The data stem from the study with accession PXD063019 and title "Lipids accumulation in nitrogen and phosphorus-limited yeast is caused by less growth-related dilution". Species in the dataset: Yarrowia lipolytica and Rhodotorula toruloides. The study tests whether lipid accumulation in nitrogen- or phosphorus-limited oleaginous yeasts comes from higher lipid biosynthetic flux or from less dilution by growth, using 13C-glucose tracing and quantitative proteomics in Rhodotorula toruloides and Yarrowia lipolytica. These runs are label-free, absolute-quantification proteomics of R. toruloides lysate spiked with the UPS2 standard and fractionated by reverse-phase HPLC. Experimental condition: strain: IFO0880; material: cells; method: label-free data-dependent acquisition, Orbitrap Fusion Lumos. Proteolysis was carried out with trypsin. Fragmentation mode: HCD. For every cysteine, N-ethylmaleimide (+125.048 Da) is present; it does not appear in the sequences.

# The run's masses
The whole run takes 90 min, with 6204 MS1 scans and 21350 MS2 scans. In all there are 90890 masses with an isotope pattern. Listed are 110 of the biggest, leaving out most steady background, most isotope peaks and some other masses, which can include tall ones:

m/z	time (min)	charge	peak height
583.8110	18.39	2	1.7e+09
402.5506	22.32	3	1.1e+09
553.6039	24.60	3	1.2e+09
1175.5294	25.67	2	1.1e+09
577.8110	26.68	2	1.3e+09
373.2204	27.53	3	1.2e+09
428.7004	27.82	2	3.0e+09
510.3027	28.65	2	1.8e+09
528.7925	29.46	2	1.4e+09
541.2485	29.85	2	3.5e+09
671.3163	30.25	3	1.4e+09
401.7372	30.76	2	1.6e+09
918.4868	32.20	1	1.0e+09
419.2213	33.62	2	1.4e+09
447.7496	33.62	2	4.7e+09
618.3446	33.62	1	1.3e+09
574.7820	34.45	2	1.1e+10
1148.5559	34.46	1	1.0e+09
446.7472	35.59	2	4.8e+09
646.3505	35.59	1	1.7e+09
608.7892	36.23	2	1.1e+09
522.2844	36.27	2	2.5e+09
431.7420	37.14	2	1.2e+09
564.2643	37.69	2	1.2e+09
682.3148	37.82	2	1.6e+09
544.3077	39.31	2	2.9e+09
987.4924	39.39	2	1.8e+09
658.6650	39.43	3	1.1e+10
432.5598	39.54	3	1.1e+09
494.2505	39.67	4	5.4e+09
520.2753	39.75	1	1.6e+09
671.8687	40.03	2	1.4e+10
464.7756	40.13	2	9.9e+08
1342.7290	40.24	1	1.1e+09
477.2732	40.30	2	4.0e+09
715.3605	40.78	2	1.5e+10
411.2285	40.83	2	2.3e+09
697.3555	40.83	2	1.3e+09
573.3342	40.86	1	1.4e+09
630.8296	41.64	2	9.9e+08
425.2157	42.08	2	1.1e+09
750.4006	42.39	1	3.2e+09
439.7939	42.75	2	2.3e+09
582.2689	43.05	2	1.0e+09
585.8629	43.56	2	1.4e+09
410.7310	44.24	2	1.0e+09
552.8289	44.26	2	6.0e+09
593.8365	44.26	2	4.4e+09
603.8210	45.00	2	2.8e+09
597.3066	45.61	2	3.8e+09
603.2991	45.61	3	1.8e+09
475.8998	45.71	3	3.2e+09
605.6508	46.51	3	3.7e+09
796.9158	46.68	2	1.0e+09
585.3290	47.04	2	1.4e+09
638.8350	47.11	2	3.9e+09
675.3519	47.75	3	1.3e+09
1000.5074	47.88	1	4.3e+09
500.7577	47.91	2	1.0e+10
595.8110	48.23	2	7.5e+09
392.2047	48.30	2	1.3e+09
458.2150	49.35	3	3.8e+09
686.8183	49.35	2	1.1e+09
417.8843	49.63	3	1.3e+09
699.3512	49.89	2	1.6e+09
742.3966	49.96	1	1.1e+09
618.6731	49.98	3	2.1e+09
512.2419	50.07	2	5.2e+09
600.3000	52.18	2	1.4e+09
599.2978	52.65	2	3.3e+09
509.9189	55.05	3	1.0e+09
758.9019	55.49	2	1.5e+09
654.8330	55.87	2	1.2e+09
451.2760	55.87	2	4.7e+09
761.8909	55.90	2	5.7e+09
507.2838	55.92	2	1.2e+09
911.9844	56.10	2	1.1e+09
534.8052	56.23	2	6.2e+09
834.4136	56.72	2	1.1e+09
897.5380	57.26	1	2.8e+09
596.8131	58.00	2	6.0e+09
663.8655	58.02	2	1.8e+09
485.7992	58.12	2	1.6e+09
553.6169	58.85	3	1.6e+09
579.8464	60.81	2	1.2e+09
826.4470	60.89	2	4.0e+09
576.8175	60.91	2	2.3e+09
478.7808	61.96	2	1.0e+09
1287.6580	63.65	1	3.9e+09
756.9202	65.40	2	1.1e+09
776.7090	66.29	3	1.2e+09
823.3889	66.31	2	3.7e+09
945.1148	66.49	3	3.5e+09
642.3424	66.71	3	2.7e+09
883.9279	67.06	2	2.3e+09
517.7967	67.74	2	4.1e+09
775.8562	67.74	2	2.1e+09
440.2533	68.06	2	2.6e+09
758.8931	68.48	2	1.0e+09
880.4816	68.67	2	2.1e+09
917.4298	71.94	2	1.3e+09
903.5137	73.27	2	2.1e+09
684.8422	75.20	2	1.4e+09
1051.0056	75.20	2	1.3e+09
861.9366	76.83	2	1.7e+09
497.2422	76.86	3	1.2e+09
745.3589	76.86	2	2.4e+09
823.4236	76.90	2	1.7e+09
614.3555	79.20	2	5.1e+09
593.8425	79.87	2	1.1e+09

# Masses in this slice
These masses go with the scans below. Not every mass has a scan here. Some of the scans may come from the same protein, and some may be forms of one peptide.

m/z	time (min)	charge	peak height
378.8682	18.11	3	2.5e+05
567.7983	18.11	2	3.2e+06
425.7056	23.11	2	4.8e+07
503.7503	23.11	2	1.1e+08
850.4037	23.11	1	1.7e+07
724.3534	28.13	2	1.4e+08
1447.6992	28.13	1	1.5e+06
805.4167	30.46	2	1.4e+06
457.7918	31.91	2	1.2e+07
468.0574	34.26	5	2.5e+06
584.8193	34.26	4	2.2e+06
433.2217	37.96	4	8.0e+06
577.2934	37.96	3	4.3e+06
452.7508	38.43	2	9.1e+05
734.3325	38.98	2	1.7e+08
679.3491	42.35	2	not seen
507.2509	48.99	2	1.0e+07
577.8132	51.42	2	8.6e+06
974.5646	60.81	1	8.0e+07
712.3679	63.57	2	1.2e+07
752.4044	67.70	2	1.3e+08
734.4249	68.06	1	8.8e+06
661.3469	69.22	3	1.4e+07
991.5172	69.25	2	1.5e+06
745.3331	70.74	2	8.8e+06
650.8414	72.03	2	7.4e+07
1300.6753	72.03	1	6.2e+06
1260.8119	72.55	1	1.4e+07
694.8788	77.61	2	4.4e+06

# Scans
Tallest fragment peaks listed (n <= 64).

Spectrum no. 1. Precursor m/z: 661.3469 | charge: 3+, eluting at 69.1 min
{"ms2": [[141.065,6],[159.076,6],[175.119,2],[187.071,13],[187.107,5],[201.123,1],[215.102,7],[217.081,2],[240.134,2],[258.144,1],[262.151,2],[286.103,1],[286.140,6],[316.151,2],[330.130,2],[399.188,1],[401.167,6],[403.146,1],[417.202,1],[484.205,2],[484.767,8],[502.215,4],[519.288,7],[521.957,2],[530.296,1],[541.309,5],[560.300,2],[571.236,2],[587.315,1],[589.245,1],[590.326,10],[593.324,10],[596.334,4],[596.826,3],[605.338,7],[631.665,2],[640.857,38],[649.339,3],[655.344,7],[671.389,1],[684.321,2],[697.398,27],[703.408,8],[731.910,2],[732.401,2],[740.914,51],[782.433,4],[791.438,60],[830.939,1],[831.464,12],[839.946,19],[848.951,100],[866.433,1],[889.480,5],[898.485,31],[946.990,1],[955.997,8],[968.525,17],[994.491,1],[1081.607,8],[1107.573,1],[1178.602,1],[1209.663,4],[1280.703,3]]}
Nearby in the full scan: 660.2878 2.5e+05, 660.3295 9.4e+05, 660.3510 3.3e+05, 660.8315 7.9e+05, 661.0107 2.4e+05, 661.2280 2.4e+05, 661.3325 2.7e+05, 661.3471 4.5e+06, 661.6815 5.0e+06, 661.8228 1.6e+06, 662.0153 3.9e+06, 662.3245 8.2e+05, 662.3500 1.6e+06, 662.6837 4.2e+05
Peak assignments: 175.119 [y1 +R], 262.151 [y2 +S], 519.288 [y5 +GTV], 590.326 [y6 +A], 703.408 [y7 +L], 831.464 [y8 +Q], 968.525 [y9 +H], 484.767 [y9^2], 1081.607 [y10 +L], 541.309 [y10^2], 1209.663 [y11 +Q], 605.338 [y11^2], 1280.703 [y12 +A], 640.857 [y12^2], 697.398 [y13^2 +L], 740.914 [y14^2 +S], 791.438 [y15^2 +T], 848.951 [y16^2 +D], 898.485 [y17^2 +V], 955.997 [y18^2 +D], 187.071 [b2 +AD], 286.140 [b3 +V], 401.167 [b4 +D], 502.215 [b5 +T], 589.245 [b6 +S], 596.334 [y11-H2O^2], 596.826 [y11-NH3^2], 731.910 [y14-H2O^2], 732.401 [y14-NH3^2], 782.433 [y15-H2O^2], 839.946 [y16-H2O^2], 889.480 [y17-H2O^2], 946.990 [y18-H2O^2], 484.205 [b5-H2O], 571.236 [b6-H2O], 684.321 [b7-H2O], 159.076 [a2], 258.144 [a3], 655.344 [p-H2O^3], 187.107 [int VS], 201.123 [int SL], 215.102 [int DV], 217.081 [int DT], 316.151 [int VDT], 330.130 [int DVD]
Plausible peptides:
#1 ADVDTSLAQLHQLAGTVSR (confidence 99%)

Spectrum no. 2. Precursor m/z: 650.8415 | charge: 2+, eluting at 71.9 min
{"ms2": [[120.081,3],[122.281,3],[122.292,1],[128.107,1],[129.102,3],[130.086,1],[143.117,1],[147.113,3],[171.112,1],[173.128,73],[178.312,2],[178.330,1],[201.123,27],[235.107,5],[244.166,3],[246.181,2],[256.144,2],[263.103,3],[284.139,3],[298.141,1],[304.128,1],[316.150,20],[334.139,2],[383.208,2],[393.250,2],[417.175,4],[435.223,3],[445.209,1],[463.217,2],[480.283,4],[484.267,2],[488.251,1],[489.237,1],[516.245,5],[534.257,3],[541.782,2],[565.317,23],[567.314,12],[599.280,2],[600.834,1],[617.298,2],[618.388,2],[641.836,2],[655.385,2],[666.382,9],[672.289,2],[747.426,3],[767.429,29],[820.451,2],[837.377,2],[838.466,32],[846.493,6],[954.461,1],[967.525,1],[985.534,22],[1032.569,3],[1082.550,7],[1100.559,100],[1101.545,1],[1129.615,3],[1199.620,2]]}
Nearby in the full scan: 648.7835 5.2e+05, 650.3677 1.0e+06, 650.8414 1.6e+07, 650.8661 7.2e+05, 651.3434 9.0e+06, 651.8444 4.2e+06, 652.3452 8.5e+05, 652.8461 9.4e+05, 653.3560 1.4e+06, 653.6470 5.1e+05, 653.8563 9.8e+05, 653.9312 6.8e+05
Peak assignments: 147.113 [y1 +K], 246.181 [y2 +V], 393.250 [y3 +F], 480.283 [y4 +S], 567.314 [y5 +S], 666.382 [y6 +V], 767.429 [y7 +T], 838.466 [y8 +A], 985.534 [y9 +F], 1100.559 [y10 +D], 1199.620 [y11 +V], 201.123 [b2 +TV], 316.150 [b3 +D], 463.217 [b4 +F], 534.257 [b5 +A], 129.102 [y1-H2O], 130.086 [y1-NH3], 820.451 [y8-H2O], 967.525 [y9-H2O], 484.267 [y9-H2O^2], 1082.550 [y10-H2O], 541.782 [y10-H2O^2], 298.141 [b3-H2O], 445.209 [b4-H2O], 516.245 [b5-H2O], 617.298 [b6-H2O], 173.128 [a2], 435.223 [a4], 641.836 [p-H2O^2], 235.107 [int SF], 263.103 [int DF], 334.139 [int DFA], 120.081 [immonium F]
Plausible peptides:
#1 TVDFATVSSFVK (confidence 99%)

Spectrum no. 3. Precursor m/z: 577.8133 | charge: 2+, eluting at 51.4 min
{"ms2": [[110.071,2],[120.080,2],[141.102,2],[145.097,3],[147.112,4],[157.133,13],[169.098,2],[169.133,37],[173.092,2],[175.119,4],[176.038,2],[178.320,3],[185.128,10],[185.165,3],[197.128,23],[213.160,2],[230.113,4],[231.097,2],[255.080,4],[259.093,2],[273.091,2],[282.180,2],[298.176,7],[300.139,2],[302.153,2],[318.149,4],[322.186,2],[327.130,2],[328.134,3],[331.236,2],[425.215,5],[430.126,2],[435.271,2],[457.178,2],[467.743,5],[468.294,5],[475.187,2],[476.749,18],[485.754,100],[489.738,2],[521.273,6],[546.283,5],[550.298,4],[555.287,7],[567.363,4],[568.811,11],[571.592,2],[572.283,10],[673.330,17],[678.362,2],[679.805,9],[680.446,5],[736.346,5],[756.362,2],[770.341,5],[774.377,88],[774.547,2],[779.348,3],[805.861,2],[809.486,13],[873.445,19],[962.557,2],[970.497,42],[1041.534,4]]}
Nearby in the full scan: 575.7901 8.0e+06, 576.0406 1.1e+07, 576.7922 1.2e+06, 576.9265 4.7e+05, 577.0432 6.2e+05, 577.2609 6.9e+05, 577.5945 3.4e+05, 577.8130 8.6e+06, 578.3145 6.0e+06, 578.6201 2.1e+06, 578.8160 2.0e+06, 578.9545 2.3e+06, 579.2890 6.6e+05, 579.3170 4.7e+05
Peak assignments: 175.119 [y1 +R], 425.215 [y3 +YS], 572.283 [y4 +F], 673.330 [y5 +T], 774.377 [y6 +T], 873.445 [y7 +V], 970.497 [y8 +P], 485.754 [y8^2], 1041.534 [y9 +A], 521.273 [y9^2], 185.128 [b2 +IA], 282.180 [b3 +P], 756.362 [y6-H2O], 476.749 [y8-H2O^2], 157.133 [a2], 568.811 [p-H2O^2], 141.102 [int AP-CO], 169.098 [int AP], 169.133 [int PV-CO], 197.128 [int PV], 298.176 [int PVT], 120.080 [immonium F]
Plausible peptides:
#1 IAPVTTFYSR (confidence 99%)

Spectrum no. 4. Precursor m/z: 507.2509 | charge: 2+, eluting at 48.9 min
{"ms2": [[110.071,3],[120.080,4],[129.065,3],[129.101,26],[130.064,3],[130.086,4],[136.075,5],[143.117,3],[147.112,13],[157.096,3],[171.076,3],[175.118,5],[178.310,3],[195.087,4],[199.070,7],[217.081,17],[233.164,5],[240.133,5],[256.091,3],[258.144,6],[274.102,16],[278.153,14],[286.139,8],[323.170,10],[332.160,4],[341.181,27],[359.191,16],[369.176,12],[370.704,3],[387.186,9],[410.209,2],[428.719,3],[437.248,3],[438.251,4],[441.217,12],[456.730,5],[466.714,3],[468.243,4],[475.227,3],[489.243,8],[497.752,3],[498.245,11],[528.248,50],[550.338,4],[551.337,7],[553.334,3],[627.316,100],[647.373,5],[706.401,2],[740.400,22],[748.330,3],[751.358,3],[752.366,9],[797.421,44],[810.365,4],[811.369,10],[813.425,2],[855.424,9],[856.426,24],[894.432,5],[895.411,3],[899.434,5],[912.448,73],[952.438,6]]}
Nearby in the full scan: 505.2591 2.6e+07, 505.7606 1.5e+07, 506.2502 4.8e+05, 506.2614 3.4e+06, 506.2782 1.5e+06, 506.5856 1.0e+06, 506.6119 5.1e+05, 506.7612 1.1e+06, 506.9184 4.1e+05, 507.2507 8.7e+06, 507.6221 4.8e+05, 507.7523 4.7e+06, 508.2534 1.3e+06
Peak assignments: 147.112 [y1 +K], 278.153 [y2 +M], 441.217 [y3 +Y], 528.248 [y4 +S], 627.316 [y5 +V], 740.400 [y6 +I], 370.704 [y6^2], 797.421 [y7 +G], 912.448 [y8 +D], 456.730 [y8^2], 217.081 [b2 +TD], 274.102 [b3 +G], 387.186 [b4 +I], 129.101 [y1-H2O], 130.086 [y1-NH3], 894.432 [y8-H2O], 199.070 [b2-H2O], 256.091 [b3-H2O], 369.176 [b4-H2O], 468.243 [b5-H2O], 359.191 [a4], 498.245 [p-H2O^2], 286.139 [int DGI], 136.075 [immonium Y]
Plausible peptides:
#1 TDGIVSYMK (confidence 99%)

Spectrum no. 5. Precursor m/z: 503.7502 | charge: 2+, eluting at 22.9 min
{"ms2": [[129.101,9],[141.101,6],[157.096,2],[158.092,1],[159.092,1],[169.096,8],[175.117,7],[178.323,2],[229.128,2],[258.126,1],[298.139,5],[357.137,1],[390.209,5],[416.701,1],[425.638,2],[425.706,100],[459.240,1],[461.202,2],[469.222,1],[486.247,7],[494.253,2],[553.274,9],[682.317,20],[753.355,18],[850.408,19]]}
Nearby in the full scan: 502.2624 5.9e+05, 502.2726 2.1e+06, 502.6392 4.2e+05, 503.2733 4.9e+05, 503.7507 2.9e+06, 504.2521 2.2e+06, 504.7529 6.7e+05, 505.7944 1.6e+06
Peak assignments: 175.117 [y1 +R], 390.209 [y4 +GGT], 553.274 [y5 +Y], 682.317 [y6 +E], 753.355 [y7 +A], 850.408 [y8 +P], 425.706 [y8^2], 157.096 [b2 +GV], 158.092 [y1-NH3], 416.701 [y8-H2O^2], 129.101 [a2], 141.101 [int PA-CO], 169.096 [int PA], 298.139 [int PAE], 461.202 [int PAEY]
Plausible peptides:
#1 GVPAEYGGTR (confidence 99%)

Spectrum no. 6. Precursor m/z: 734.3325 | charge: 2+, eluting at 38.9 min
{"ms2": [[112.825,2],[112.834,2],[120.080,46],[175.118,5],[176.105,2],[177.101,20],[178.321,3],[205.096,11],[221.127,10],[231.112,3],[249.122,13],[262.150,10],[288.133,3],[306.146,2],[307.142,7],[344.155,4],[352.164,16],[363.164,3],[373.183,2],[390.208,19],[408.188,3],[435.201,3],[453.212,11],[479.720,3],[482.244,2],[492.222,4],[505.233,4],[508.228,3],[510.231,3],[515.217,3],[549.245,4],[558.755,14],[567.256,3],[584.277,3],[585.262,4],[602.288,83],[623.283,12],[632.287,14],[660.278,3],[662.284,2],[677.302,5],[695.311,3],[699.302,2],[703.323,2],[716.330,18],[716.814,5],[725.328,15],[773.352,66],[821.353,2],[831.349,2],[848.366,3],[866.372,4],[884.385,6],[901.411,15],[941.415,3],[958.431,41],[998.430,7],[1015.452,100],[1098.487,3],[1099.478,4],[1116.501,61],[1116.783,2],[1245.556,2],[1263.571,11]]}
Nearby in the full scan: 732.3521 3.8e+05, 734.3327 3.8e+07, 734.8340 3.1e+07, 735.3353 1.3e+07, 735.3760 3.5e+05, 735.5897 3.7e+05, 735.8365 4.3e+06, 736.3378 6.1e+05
Peak assignments: 175.118 [y1 +R], 262.150 [y2 +S], 390.208 [y3 +Q], 505.233 [y4 +D], 602.288 [y5 +P], 716.330 [y6 +N], 773.352 [y7 +G], 901.411 [y8 +Q], 958.431 [y9 +G], 479.720 [y9^2], 1015.452 [y10 +G], 508.228 [y10^2], 1116.501 [y11 +T], 558.755 [y11^2], 1263.571 [y12 +F], 632.287 [y12^2], 205.096 [b2 +GF], 352.164 [b3 +F], 453.212 [b4 +T], 510.231 [b5 +G], 567.256 [b6 +G], 695.311 [b7 +Q], 866.372 [b9 +GN], 373.183 [y3-NH3], 584.277 [y5-H2O], 585.262 [y5-NH3], 699.302 [y6-NH3], 884.385 [y8-NH3], 941.415 [y9-NH3], 998.430 [y10-NH3], 1098.487 [y11-H2O], 1099.478 [y11-NH3], 1245.556 [y12-H2O], 623.283 [y12-H2O^2], 435.201 [b4-H2O], 492.222 [b5-H2O], 549.245 [b6-H2O], 677.302 [b7-H2O], 848.366 [b9-H2O], 177.101 [a2], 725.328 [p-H2O^2], 221.127 [int FT-CO], 231.112 [int FT-H2O], 249.122 [int FT], 288.133 [int FTG-H2O], 306.146 [int FTG], 344.155 [int TGGQ], 363.164 [int FTGG], 120.080 [immonium F]
Plausible peptides:
#1 GFFTGGQGNPDQSR (confidence 99%)

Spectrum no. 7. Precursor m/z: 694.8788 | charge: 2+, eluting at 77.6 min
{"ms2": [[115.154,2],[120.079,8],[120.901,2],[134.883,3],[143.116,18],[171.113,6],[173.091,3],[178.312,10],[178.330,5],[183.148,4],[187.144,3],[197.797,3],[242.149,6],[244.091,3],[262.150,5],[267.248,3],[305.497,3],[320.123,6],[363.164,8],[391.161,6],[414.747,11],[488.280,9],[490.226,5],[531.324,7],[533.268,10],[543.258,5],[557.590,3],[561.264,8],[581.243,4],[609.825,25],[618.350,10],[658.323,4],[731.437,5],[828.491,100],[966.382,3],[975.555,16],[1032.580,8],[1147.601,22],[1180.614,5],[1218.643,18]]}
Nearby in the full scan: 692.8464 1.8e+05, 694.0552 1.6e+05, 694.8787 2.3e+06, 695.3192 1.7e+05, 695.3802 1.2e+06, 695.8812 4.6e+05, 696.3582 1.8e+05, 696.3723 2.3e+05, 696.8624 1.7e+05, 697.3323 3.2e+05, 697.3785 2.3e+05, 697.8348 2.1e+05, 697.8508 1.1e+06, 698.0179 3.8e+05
Peak assignments: 618.350 [y5], 731.437 [y6 +L], 828.491 [y7 +P], 414.747 [y7^2], 975.555 [y8 +F], 488.280 [y8^2], 561.264 [b5], 658.323 [b6 +P], 543.258 [b5-H2O], 533.268 [a5], 120.079 [immonium F]
Plausible peptides:
#1 QSPTFPLEVSKR (confidence 85%)
#2 other (confidence 15%)

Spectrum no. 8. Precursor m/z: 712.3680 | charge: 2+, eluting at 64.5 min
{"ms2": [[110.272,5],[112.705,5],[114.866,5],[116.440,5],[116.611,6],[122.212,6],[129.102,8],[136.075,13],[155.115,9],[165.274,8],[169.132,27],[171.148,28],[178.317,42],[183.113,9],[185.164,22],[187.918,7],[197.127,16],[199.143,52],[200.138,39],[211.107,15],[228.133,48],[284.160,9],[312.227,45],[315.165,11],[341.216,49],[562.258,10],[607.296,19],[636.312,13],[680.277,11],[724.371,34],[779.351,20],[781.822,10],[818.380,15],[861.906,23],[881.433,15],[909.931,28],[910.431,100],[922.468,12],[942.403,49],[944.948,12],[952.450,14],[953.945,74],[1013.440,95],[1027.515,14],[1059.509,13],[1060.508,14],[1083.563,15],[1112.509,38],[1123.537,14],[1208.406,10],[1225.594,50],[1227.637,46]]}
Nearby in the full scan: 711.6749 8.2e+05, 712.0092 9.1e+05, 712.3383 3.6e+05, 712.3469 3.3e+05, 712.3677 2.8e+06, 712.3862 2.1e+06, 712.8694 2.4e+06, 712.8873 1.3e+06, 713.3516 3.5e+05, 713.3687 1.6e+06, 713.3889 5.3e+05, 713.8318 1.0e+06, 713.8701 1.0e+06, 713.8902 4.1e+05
Peak assignments: 680.277 [y6], 942.403 [y8 +YV], 1013.440 [y9 +A], 1112.509 [y10 +V], 1225.594 [y11 +L], 199.143 [b2 +VV], 312.227 [b3 +L], 129.102 [y1-H2O], 171.148 [a2], 136.075 [immonium Y]
Plausible peptides:
#1 VVLVAYVDESDSK (confidence 99%)

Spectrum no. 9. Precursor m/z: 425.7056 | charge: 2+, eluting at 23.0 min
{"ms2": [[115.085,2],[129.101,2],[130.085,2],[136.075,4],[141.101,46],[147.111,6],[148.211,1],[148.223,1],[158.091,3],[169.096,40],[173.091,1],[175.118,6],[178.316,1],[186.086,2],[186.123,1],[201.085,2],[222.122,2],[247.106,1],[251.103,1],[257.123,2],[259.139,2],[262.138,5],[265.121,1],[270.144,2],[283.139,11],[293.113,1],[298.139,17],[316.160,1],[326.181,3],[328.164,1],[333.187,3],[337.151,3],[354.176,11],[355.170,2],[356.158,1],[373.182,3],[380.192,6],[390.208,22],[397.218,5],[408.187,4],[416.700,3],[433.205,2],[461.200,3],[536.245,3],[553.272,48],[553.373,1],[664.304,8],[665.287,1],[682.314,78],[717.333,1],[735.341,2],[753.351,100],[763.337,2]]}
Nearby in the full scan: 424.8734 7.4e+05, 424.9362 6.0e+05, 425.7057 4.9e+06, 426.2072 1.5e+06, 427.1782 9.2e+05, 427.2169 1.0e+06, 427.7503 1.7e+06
Relative to scan 5, the neutral mass is about 156.09 Da lighter. The two peak together, so the shorter may have broken off the longer in the ion source. The peaks in common include that scan's y1, y4, y5, y6 and y7.
Peak assignments: 175.118 [y1 +R], 333.187 [y3 +GT], 390.208 [y4 +G], 553.272 [y5 +Y], 682.314 [y6 +E], 753.351 [y7 +A], 169.096 [b2 +PA], 298.139 [b3 +E], 461.200 [b4 +Y], 158.091 [y1-NH3], 259.139 [y2-NH3], 316.160 [y3-NH3], 373.182 [y4-NH3], 536.245 [y5-NH3], 664.304 [y6-H2O], 665.287 [y6-NH3], 735.341 [y7-H2O], 141.101 [a2], 270.144 [a3], 433.205 [a4], 416.700 [p-H2O^2], 173.091 [int AE-CO], 201.085 [int AE], 293.113 [int EY], 136.075 [immonium Y]
Plausible peptides:
#1 PAEYGGTR (confidence 99%)

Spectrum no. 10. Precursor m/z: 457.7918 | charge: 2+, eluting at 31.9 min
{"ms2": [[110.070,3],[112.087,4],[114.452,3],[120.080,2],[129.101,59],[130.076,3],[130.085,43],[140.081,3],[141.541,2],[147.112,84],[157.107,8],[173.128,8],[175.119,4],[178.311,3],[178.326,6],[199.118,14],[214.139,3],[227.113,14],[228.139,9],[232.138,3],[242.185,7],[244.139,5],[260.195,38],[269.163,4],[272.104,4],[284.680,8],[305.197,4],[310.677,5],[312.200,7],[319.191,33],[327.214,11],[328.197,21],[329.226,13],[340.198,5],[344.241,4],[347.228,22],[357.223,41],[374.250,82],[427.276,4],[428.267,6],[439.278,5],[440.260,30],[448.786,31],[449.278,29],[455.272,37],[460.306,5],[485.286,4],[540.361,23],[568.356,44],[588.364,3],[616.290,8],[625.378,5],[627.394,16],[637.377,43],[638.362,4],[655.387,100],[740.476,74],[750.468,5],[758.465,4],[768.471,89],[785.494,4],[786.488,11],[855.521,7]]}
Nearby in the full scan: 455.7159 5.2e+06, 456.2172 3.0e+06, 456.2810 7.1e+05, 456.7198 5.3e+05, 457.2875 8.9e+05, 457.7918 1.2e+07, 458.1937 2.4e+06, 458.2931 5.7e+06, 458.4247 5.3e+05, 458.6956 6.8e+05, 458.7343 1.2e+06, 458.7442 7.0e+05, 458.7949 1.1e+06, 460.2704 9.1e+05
Peak assignments: 147.112 [y1 +K], 260.195 [y2 +L], 347.228 [y3 +S], 460.306 [y4 +L], 588.364 [y5 +Q], 758.465 [y7 +AV], 327.214 [b3 +RAV], 455.272 [b4 +Q], 228.139 [b4^2], 568.356 [b5 +L], 284.680 [b5^2], 655.387 [b6 +S], 328.197 [b6^2], 768.471 [b7 +L], 129.101 [y1-H2O], 130.085 [y1-NH3], 242.185 [y2-H2O], 637.377 [b6-H2O], 638.362 [b6-NH3], 319.191 [b6-H2O^2], 750.468 [b7-H2O], 427.276 [a4], 540.361 [a5], 627.394 [a6], 740.476 [a7], 448.786 [p-H2O^2], 449.278 [p-NH3^2], 112.087 [immonium R-NH3]
Plausible peptides:
#1 RAVQLSLK (confidence 99%)

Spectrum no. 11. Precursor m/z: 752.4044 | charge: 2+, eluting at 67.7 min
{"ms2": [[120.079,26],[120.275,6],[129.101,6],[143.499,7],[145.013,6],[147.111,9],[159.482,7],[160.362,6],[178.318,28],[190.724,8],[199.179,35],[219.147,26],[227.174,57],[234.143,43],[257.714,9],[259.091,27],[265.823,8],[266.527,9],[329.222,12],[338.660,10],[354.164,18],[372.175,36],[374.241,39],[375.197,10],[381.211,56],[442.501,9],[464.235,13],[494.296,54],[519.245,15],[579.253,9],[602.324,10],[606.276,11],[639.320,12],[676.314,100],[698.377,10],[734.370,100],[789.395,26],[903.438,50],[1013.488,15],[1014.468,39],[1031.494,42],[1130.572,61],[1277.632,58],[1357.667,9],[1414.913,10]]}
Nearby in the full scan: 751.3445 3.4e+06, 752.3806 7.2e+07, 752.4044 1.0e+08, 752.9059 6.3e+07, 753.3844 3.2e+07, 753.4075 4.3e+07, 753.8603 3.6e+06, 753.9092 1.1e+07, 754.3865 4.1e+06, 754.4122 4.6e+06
Peak assignments: 147.111 [y1 +K], 464.235 [y4 +DTT], 579.253 [y5 +D], 676.314 [y6 +P], 338.660 [y6^2], 789.395 [y7 +L], 903.438 [y8 +N], 1031.494 [y9 +Q], 1130.572 [y10 +V], 1277.632 [y11 +F], 639.320 [y11^2], 227.174 [b2 +IL], 374.241 [b3 +F], 129.101 [y1-H2O], 1013.488 [y9-H2O], 1014.468 [y9-NH3], 698.377 [b6-NH3], 199.179 [a2], 120.079 [immonium F]
Plausible peptides:
#1 ILFVQNLPDDTTK (confidence 99%)

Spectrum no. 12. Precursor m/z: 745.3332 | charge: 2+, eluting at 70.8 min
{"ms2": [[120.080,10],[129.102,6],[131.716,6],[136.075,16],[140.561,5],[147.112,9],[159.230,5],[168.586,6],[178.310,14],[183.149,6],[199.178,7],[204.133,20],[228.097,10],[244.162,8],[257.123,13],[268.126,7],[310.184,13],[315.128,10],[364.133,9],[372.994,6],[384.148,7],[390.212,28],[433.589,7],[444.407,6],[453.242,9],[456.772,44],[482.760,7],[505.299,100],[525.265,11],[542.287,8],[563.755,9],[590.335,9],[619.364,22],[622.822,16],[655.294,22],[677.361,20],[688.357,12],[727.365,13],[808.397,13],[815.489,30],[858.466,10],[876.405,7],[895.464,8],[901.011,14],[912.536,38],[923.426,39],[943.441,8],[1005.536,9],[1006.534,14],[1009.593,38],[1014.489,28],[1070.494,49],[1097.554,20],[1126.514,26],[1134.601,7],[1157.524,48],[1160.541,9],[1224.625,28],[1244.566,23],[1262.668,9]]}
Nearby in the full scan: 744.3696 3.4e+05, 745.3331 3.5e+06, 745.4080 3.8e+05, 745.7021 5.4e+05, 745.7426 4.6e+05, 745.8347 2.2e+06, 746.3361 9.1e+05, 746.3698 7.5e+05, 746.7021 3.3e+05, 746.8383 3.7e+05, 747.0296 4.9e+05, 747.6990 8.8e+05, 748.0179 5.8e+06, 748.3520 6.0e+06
Peak assignments: 147.112 [y1 +K], 204.133 [y2 +G], 390.212 [y3 +W], 590.335 [y5 +SI], 677.361 [y6 +S], 808.397 [y7 +M], 923.426 [y8 +D], 1070.494 [y9 +F], 1157.524 [y10 +S], 1244.566 [y11 +S], 129.102 [y1-H2O], 228.097 [b3-H2O], 315.128 [b4-H2O], 120.080 [immonium F]
Plausible peptides:
#1 GSTSSFDMSSIWGK (confidence 99%)
Likely co-fragmented peptide: SPTFPSPTQAPLPPPVPPIHR, 3+, precursor 745.07. Ions: 619.364 [y5], 815.489 [y7], 912.536 [y8], 1009.593 [y9], 1014.489 [b10], 1224.625 [b12]

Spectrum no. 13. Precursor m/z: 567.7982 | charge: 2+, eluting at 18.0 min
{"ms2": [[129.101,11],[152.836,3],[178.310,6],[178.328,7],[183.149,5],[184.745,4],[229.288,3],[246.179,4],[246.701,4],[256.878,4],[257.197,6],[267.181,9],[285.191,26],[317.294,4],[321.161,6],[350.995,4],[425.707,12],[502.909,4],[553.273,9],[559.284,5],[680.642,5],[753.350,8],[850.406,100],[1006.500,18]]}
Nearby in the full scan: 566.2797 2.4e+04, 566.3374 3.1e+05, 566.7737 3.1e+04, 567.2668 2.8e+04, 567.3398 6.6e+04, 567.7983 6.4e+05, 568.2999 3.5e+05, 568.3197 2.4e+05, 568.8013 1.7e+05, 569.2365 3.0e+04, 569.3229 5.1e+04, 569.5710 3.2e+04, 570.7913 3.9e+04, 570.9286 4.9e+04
Relative to scan 5, the neutral mass is about 128.10 Da heavier. Shared peaks include that scan's y5, y7, y8 and y8^2. Shifted by that mass: scan 5's b2 to 285.191 (b3 here).
Peak assignments: 553.273 [y5], 753.350 [y7 +AE], 850.406 [y8 +P], 425.707 [y8^2], 1006.500 [y10 +GV], 285.191 [b3 +KGV], 267.181 [b3-H2O], 257.197 [a3], 559.284 [p-NH3^2]
Plausible peptides:
#1 KGVPAEYGGTR (confidence 90%)

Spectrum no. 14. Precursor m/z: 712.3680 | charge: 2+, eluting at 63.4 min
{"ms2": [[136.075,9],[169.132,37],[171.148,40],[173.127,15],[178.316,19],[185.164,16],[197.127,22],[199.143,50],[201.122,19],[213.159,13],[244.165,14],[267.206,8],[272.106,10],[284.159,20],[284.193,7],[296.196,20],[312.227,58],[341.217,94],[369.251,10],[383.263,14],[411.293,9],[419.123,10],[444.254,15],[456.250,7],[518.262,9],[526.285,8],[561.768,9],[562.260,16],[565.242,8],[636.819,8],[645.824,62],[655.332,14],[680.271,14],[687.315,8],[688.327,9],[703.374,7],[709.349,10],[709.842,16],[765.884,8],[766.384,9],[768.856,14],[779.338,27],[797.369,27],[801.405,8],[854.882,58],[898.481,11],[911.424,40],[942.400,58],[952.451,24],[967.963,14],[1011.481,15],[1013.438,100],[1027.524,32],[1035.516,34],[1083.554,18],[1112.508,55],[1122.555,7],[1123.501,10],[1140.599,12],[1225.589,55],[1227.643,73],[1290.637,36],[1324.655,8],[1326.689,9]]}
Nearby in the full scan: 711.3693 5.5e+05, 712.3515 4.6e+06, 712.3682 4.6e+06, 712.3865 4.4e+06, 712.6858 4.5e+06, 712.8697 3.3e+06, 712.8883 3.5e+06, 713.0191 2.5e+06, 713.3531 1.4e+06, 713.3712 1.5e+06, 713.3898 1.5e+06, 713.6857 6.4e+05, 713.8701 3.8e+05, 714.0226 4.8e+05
Same precursor as scan 8. Recurring here: that scan's b2, b3, y6, y8, y9, y10 and y11.
Peak assignments: 565.242 [y5], 680.271 [y6 +D], 779.338 [y7 +V], 942.400 [y8 +Y], 1013.438 [y9 +A], 1112.508 [y10 +V], 1225.589 [y11 +L], 1324.655 [y12 +V], 199.143 [b2 +VV], 312.227 [b3 +L], 411.293 [b4 +V], 171.148 [a2], 383.263 [int VLVA], 136.075 [immonium Y]
Plausible peptides:
#1 VVLVAYVDESDSK (confidence 99%)

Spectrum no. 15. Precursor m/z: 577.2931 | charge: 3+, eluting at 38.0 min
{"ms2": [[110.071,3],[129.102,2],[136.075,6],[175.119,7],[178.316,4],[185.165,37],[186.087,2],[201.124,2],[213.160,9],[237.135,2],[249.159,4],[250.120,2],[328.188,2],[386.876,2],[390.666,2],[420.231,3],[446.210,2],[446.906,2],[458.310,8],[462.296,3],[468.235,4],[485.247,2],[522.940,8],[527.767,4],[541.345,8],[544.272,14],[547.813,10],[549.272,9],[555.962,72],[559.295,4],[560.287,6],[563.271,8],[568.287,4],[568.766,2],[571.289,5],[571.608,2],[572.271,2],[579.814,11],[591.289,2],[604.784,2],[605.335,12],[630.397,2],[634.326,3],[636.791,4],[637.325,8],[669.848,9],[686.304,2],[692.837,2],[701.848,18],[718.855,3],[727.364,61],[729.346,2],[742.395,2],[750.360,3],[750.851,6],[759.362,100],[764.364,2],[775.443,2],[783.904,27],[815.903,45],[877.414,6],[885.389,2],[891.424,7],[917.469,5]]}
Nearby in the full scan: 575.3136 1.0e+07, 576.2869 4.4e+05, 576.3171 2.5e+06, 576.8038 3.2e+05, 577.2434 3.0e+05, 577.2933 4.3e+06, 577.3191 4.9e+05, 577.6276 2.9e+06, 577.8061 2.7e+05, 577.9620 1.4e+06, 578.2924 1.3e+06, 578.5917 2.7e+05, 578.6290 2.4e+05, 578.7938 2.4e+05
Peak assignments: 175.119 [y1 +R], 458.310 [y4 +IAV], 605.335 [y5 +M[+15.9949]], 742.395 [y6 +H], 420.231 [y7^2 +P], 579.814 [y9^2 +RY], 637.325 [y10^2 +D], 701.848 [y11^2 +E], 468.235 [y11^3], 759.362 [y12^2 +D], 815.903 [y13^2 +L], 544.272 [y13^3], 213.160 [b2 +VL], 328.188 [b3 +D], 891.424 [b7], 446.210 [b7^2], 563.271 [b9^2 +PH], 636.791 [b10^2 +M[+15.9949]], 541.345 [y5-CH4SO], 547.813 [y9-CH4SO^2], 669.848 [y11-CH4SO^2], 692.837 [y11-H2O^2], 727.364 [y12-CH4SO^2], 750.360 [y12-H2O^2], 750.851 [y12-NH3^2], 783.904 [y13-CH4SO^2], 185.165 [a2], 555.962 [p-CH4SO^3], 571.289 [p-H2O^3], 110.071 [immonium H], 136.075 [immonium Y]
Plausible peptides:
#1 VLDEDRYPHM[+15.9949]IAVR (confidence 99%)

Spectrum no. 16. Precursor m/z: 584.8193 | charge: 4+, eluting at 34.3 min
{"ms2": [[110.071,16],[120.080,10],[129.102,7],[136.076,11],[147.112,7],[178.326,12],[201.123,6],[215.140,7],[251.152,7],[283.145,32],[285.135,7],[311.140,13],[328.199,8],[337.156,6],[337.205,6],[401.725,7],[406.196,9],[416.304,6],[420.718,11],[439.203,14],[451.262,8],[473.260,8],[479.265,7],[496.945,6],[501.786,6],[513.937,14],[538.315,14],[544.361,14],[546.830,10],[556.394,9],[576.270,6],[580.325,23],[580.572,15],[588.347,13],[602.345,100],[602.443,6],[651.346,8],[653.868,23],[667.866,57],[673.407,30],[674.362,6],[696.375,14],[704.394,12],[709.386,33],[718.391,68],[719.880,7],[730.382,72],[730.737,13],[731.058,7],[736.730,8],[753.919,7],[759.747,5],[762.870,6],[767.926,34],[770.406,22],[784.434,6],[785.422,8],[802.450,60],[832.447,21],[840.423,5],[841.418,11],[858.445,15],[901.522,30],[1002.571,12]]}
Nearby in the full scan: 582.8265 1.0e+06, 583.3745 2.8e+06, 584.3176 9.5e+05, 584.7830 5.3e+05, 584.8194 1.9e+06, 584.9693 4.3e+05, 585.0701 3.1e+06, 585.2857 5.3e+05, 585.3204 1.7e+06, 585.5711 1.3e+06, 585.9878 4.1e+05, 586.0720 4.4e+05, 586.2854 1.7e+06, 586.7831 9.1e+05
Peak assignments: 147.112 [y1 +K], 416.304 [y3 +LR], 544.361 [y4 +Q], 673.407 [y5 +E], 337.205 [y5^2], 802.450 [y6 +E], 401.725 [y6^2], 901.522 [y7 +V], 451.262 [y7^2], 1002.571 [y8 +T], 501.786 [y8^2], 538.315 [b10^2], 602.345 [b11^2 +Q], 667.866 [b12^2 +M], 718.391 [b13^2 +T], 479.265 [b13^3], 767.926 [b14^2 +V], 832.447 [b15^2 +E], 730.737 [b19^3], 328.199 [y5-H2O^2], 784.434 [y6-H2O], 785.422 [y6-NH3], 709.386 [b13-H2O^2], 580.325 [p-H2O^4], 580.572 [p-NH3^4]
Plausible peptides:
#1 RPAQQAVRPAQMTVEEQLRK (confidence 90%)

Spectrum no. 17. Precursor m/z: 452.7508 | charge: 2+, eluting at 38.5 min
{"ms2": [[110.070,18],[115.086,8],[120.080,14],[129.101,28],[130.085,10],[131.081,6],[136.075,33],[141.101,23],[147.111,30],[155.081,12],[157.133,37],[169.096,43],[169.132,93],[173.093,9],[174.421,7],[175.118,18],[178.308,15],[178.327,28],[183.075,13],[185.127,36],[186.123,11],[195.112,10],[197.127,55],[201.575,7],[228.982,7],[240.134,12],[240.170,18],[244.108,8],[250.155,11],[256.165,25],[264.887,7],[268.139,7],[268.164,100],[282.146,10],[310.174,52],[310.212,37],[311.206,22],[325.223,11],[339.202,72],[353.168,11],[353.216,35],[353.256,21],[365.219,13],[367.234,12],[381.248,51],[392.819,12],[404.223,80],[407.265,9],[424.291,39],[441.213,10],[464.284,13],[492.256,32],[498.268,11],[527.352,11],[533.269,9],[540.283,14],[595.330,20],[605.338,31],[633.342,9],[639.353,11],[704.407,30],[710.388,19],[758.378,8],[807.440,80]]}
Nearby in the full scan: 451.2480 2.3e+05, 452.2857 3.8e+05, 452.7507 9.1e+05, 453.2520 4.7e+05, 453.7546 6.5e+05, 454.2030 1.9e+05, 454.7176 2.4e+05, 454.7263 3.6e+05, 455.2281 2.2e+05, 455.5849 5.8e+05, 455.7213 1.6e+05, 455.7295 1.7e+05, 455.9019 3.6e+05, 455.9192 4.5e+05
Peak assignments: 147.111 [y1 +K], 310.174 [y2 +Y], 441.213 [y3 +M], 540.283 [y4 +V], 639.353 [y5 +V], 710.388 [y6 +A], 807.440 [y7 +P], 404.223 [y7^2], 195.112 [b2 +PP], 365.219 [b4 +AV], 464.284 [b5 +V], 595.330 [b6 +M], 758.378 [b7 +Y], 129.101 [y1-H2O], 130.085 [y1-NH3], 268.164 [int PAV], 367.234 [int PAVV], 498.268 [int PAVVM], 136.075 [immonium Y]
Plausible peptides:
#1 PPAVVMYK (confidence 99%)

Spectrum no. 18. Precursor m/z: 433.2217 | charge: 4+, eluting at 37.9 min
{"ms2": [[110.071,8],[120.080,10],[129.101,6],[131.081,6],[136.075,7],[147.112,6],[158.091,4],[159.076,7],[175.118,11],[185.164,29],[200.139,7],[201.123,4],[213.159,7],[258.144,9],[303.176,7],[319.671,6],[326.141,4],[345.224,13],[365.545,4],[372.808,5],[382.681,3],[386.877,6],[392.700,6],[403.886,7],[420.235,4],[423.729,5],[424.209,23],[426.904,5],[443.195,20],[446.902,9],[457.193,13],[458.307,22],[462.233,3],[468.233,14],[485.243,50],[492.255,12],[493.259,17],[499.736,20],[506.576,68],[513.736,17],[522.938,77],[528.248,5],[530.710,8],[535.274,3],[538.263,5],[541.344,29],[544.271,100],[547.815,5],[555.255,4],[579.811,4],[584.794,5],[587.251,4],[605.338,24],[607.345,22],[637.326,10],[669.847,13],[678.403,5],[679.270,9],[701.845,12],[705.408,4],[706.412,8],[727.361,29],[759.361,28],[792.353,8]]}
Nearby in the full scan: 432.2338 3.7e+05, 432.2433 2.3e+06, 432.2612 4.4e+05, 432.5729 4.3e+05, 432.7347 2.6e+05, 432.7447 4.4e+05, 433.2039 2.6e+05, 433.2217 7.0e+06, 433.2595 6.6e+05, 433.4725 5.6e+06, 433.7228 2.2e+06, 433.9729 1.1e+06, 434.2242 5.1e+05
The same neutral mass as scan 15, in a different charge state and at about the same time. Shared peaks include scan 15's y5, y7^2, y9^2, y10^2, y11^2, y11^3, y12^2 and y13^3.
Peak assignments: 175.118 [y1 +R], 345.224 [y3 +AV], 458.307 [y4 +I], 605.338 [y5 +M[+15.9949]], 303.176 [y5^2], 420.235 [y7^2 +PH], 579.811 [y9^2 +RY], 386.877 [y9^3], 637.326 [y10^2 +D], 701.845 [y11^2 +E], 468.233 [y11^3], 759.361 [y12^2 +D], 506.576 [y12^3], 544.271 [y13^3 +L], 213.159 [b2 +VL], 158.091 [y1-NH3], 541.344 [y5-CH4SO], 678.403 [y6-CH4SO], 547.815 [y9-CH4SO^2], 669.847 [y11-CH4SO^2], 727.361 [y12-CH4SO^2], 185.164 [a2], 110.071 [immonium H], 136.075 [immonium Y]
Plausible peptides:
#1 VLDEDRYPHM[+15.9949]IAVR (confidence 99%)

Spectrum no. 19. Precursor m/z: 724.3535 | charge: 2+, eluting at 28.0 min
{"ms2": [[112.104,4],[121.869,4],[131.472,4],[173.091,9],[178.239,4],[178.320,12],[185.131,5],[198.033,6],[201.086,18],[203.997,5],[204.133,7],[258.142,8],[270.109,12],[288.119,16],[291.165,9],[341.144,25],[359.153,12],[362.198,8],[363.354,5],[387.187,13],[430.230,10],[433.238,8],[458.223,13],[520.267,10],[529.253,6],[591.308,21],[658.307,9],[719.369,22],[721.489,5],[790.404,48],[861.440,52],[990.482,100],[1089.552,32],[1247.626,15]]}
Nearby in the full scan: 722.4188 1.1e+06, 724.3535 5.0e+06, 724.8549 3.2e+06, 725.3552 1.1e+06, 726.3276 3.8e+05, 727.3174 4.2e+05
Peak assignments: 204.133 [y2 +GK], 291.165 [y3 +S], 362.198 [y4 +A], 433.238 [y5 +A], 520.267 [y6 +S], 591.308 [y7 +A], 719.369 [y8 +Q], 790.404 [y9 +A], 861.440 [y10 +A], 990.482 [y11 +E], 1089.552 [y12 +V], 1247.626 [y14 +SA], 201.086 [b2 +AE], 288.119 [b3 +S], 359.153 [b4 +A], 458.223 [b5 +V], 658.307 [b7 +EA], 387.187 [y9-NH3^2], 270.109 [b3-H2O], 341.144 [b4-H2O], 173.091 [a2], 430.230 [a5], 258.142 [int SAV]
Plausible peptides:
#1 AESAVEAAQASAASGK (confidence 99%)

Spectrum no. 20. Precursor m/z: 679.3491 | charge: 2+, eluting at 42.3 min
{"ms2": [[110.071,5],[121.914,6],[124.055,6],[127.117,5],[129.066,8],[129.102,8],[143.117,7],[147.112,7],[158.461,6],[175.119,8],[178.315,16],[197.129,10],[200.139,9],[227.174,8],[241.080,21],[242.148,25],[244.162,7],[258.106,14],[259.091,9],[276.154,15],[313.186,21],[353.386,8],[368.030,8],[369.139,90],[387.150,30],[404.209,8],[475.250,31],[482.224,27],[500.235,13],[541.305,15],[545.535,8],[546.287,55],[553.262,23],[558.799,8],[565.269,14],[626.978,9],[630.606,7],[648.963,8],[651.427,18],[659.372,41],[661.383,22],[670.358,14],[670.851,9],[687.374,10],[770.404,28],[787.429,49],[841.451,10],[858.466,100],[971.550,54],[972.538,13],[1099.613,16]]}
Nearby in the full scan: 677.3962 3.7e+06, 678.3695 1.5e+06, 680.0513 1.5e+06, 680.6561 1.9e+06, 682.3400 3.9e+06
Peak assignments: 147.112 [y1 +K], 276.154 [y2 +E], 404.209 [y3 +Q], 475.250 [y4 +A], 546.287 [y5 +A], 659.372 [y6 +L], 787.429 [y7 +Q], 858.466 [y8 +A], 971.550 [y9 +L], 1099.613 [y10 +Q], 259.091 [b2 +EE], 387.150 [b3 +Q], 500.235 [b4 +L], 129.102 [y1-H2O], 770.404 [y7-NH3], 541.305 [y10-H2O^2], 241.080 [b2-H2O], 369.139 [b3-H2O], 482.224 [b4-H2O], 553.262 [b5-H2O], 242.148 [int QL], 258.106 [int EQ], 313.186 [int QLA]
Plausible peptides:
#1 EEQLAQLAAQEK (confidence 99%)

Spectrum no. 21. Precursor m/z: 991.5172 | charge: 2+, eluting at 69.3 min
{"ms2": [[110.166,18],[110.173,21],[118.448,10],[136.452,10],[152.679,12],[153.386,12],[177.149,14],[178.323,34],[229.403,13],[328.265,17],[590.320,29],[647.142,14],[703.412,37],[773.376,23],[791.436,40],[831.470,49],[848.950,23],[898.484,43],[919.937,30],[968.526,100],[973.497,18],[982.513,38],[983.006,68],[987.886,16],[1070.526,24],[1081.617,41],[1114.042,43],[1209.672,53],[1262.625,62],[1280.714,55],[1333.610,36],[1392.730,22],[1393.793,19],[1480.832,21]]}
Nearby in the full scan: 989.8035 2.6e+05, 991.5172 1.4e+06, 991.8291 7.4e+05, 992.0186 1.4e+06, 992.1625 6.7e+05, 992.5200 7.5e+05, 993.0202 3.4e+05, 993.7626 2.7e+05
Same neutral mass as scan 1, at another charge and at about the same time. Shared peaks include scan 1's y8, y9, y10, y11, y12, y15^2, y16^2 and y17^2.
Peak assignments: 590.320 [y6], 703.412 [y7 +L], 831.470 [y8 +Q], 968.526 [y9 +H], 1081.617 [y10 +L], 1209.672 [y11 +Q], 1280.714 [y12 +A], 1393.793 [y13 +L], 1480.832 [y14 +S], 791.436 [y15^2 +T], 848.950 [y16^2 +D], 898.484 [y17^2 +V], 773.376 [b8], 1392.730 [b13], 1262.625 [b12-NH3], 982.513 [p-H2O^2], 983.006 [p-NH3^2]
Plausible peptides:
#1 ADVDTSLAQLHQLAGTVSR (confidence 99%)

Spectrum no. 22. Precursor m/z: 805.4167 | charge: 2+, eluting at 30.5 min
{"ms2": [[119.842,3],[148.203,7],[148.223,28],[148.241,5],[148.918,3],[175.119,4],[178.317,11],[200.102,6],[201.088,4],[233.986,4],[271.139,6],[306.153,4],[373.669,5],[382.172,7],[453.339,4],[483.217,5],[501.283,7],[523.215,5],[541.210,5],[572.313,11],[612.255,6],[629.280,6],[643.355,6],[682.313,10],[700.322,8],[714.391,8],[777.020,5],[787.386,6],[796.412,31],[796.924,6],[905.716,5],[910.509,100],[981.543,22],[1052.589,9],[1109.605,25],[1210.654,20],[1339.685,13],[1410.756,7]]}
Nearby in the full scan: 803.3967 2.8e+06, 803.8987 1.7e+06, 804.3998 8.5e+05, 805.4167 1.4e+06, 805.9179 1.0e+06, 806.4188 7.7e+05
Peak assignments: 175.119 [y1 +R], 501.283 [y4 +PTQ], 572.313 [y5 +A], 643.355 [y6 +A], 714.391 [y7 +A], 910.509 [y9 +PV], 981.543 [y10 +A], 1052.589 [y11 +A], 1109.605 [y12 +G], 1210.654 [y13 +T], 1339.685 [y14 +E], 1410.756 [y15 +A], 200.102 [b2 +QA], 271.139 [b3 +A], 629.280 [b7], 700.322 [b8 +A], 382.172 [b4-H2O], 483.217 [b5-H2O], 612.255 [b7-NH3], 682.313 [b8-H2O], 796.412 [p-H2O^2], 201.088 [int AE]
Plausible peptides:
#1 QAAETGAAPVAAAPTQR (confidence 99%)

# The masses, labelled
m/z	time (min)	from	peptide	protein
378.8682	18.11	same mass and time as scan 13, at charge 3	KGVPAEYGGTR	Protein disulfide-isomerase (A0A0K3CT26)
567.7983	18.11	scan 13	KGVPAEYGGTR	Protein disulfide-isomerase (A0A0K3CT26)
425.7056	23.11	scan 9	PAEYGGTR	Protein disulfide-isomerase (A0A0K3CT26)
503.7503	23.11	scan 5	GVPAEYGGTR	Protein disulfide-isomerase (A0A0K3CT26)
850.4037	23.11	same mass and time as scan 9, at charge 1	PAEYGGTR	Protein disulfide-isomerase (A0A0K3CT26)
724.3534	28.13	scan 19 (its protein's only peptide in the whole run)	AESAVEAAQASAASGK	26S proteasome subunit RPN7-domain containing protein (A0A0K3CNX9) (rests on one peptide)
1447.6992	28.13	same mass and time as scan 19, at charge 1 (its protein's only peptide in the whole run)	AESAVEAAQASAASGK	26S proteasome subunit RPN7-domain containing protein (A0A0K3CNX9) (rests on one peptide)
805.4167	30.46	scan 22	QAAETGAAPVAAAPTQR	RHTO0S08e05204g1_1 (A0A061B7A1)
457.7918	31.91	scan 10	RAVQLSLK	DNA repair protein rad5 (A0A2T0AHW6)
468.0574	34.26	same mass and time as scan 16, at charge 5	RPAQQAVRPAQMTVEEQLRK	DNA repair protein rad5 (A0A2T0AHW6)
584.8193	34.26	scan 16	RPAQQAVRPAQMTVEEQLRK	DNA repair protein rad5 (A0A2T0AHW6)
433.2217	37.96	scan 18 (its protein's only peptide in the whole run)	VLDEDRYPHM[+15.9949]IAVR	LSM complex subunit LSm2 (A0A0K3CCF5) (rests on one peptide)
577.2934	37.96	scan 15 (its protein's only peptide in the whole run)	VLDEDRYPHM[+15.9949]IAVR	LSM complex subunit LSm2 (A0A0K3CCF5) (rests on one peptide)
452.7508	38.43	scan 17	PPAVVMYK	Protein disulfide-isomerase (A0A0K3CT26)
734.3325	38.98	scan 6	GFFTGGQGNPDQSR	CP-type G domain-containing protein (A0A2T0ABG4)
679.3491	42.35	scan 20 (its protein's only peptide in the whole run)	EEQLAQLAAQEK	Polyadenylation factor subunit 2 (A0A511KGE2) (rests on one peptide)
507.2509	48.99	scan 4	TDGIVSYMK	Protein disulfide-isomerase (A0A0K3CT26)
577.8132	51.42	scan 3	IAPVTTFYSR	Transcription factor BYE1 (A0A2T0A0A4)
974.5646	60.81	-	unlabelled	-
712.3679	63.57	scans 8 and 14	VVLVAYVDESDSK	Protein disulfide-isomerase (A0A0K3CT26)
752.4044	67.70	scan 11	ILFVQNLPDDTTK	RHTO0S08e05204g1_1 (A0A061B7A1)
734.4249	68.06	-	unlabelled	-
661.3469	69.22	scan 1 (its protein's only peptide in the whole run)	ADVDTSLAQLHQLAGTVSR	t-SNARE affecting a late Golgi compartment protein 1 (A0A0K3CVZ9) (rests on one peptide)
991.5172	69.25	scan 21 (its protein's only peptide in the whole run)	ADVDTSLAQLHQLAGTVSR	t-SNARE affecting a late Golgi compartment protein 1 (A0A0K3CVZ9) (rests on one peptide)
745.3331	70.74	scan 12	GSTSSFDMSSIWGK	Transcription factor BYE1 (A0A2T0A0A4)
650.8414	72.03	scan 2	TVDFATVSSFVK	Protein disulfide-isomerase (A0A0K3CT26)
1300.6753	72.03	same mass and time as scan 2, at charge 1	TVDFATVSSFVK	Protein disulfide-isomerase (A0A0K3CT26)
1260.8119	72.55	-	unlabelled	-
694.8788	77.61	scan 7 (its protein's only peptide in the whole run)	QSPTFPLEVSKR	FGENESH: predicted gene_14.234 protein (A0A0K3CPC2) (rests on one peptide)

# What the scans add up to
- Scans 2, 4, 5, 8, 9, 13, 14 and 17: 7 peptides of Protein disulfide-isomerase (FGENESH: predicted gene_13.52, A0A0K3CT26). These scans cover residues 153-163, 165-173, 197-209, 243-250 and 373-384 of its 795 residues.
- Scans 3 and 12: 2 peptides of Transcription factor BYE1 (AAT19DRAFT_10298, A0A2T0A0A4). These scans cover residues 420-429 and 799-812 of its 1275 residues.
- Scans 10 and 16: 2 peptides of DNA repair protein rad5 (AAT19DRAFT_8679, A0A2T0AHW6). These scans cover residues 75-82 and 151-170 of its 972 residues.
- Scans 11 and 22: 2 peptides of RHTO0S08e05204g1_1 (RHTO0S_08e05204g, A0A061B7A1). These scans cover residues 182-198 and 213-225 of its 298 residues.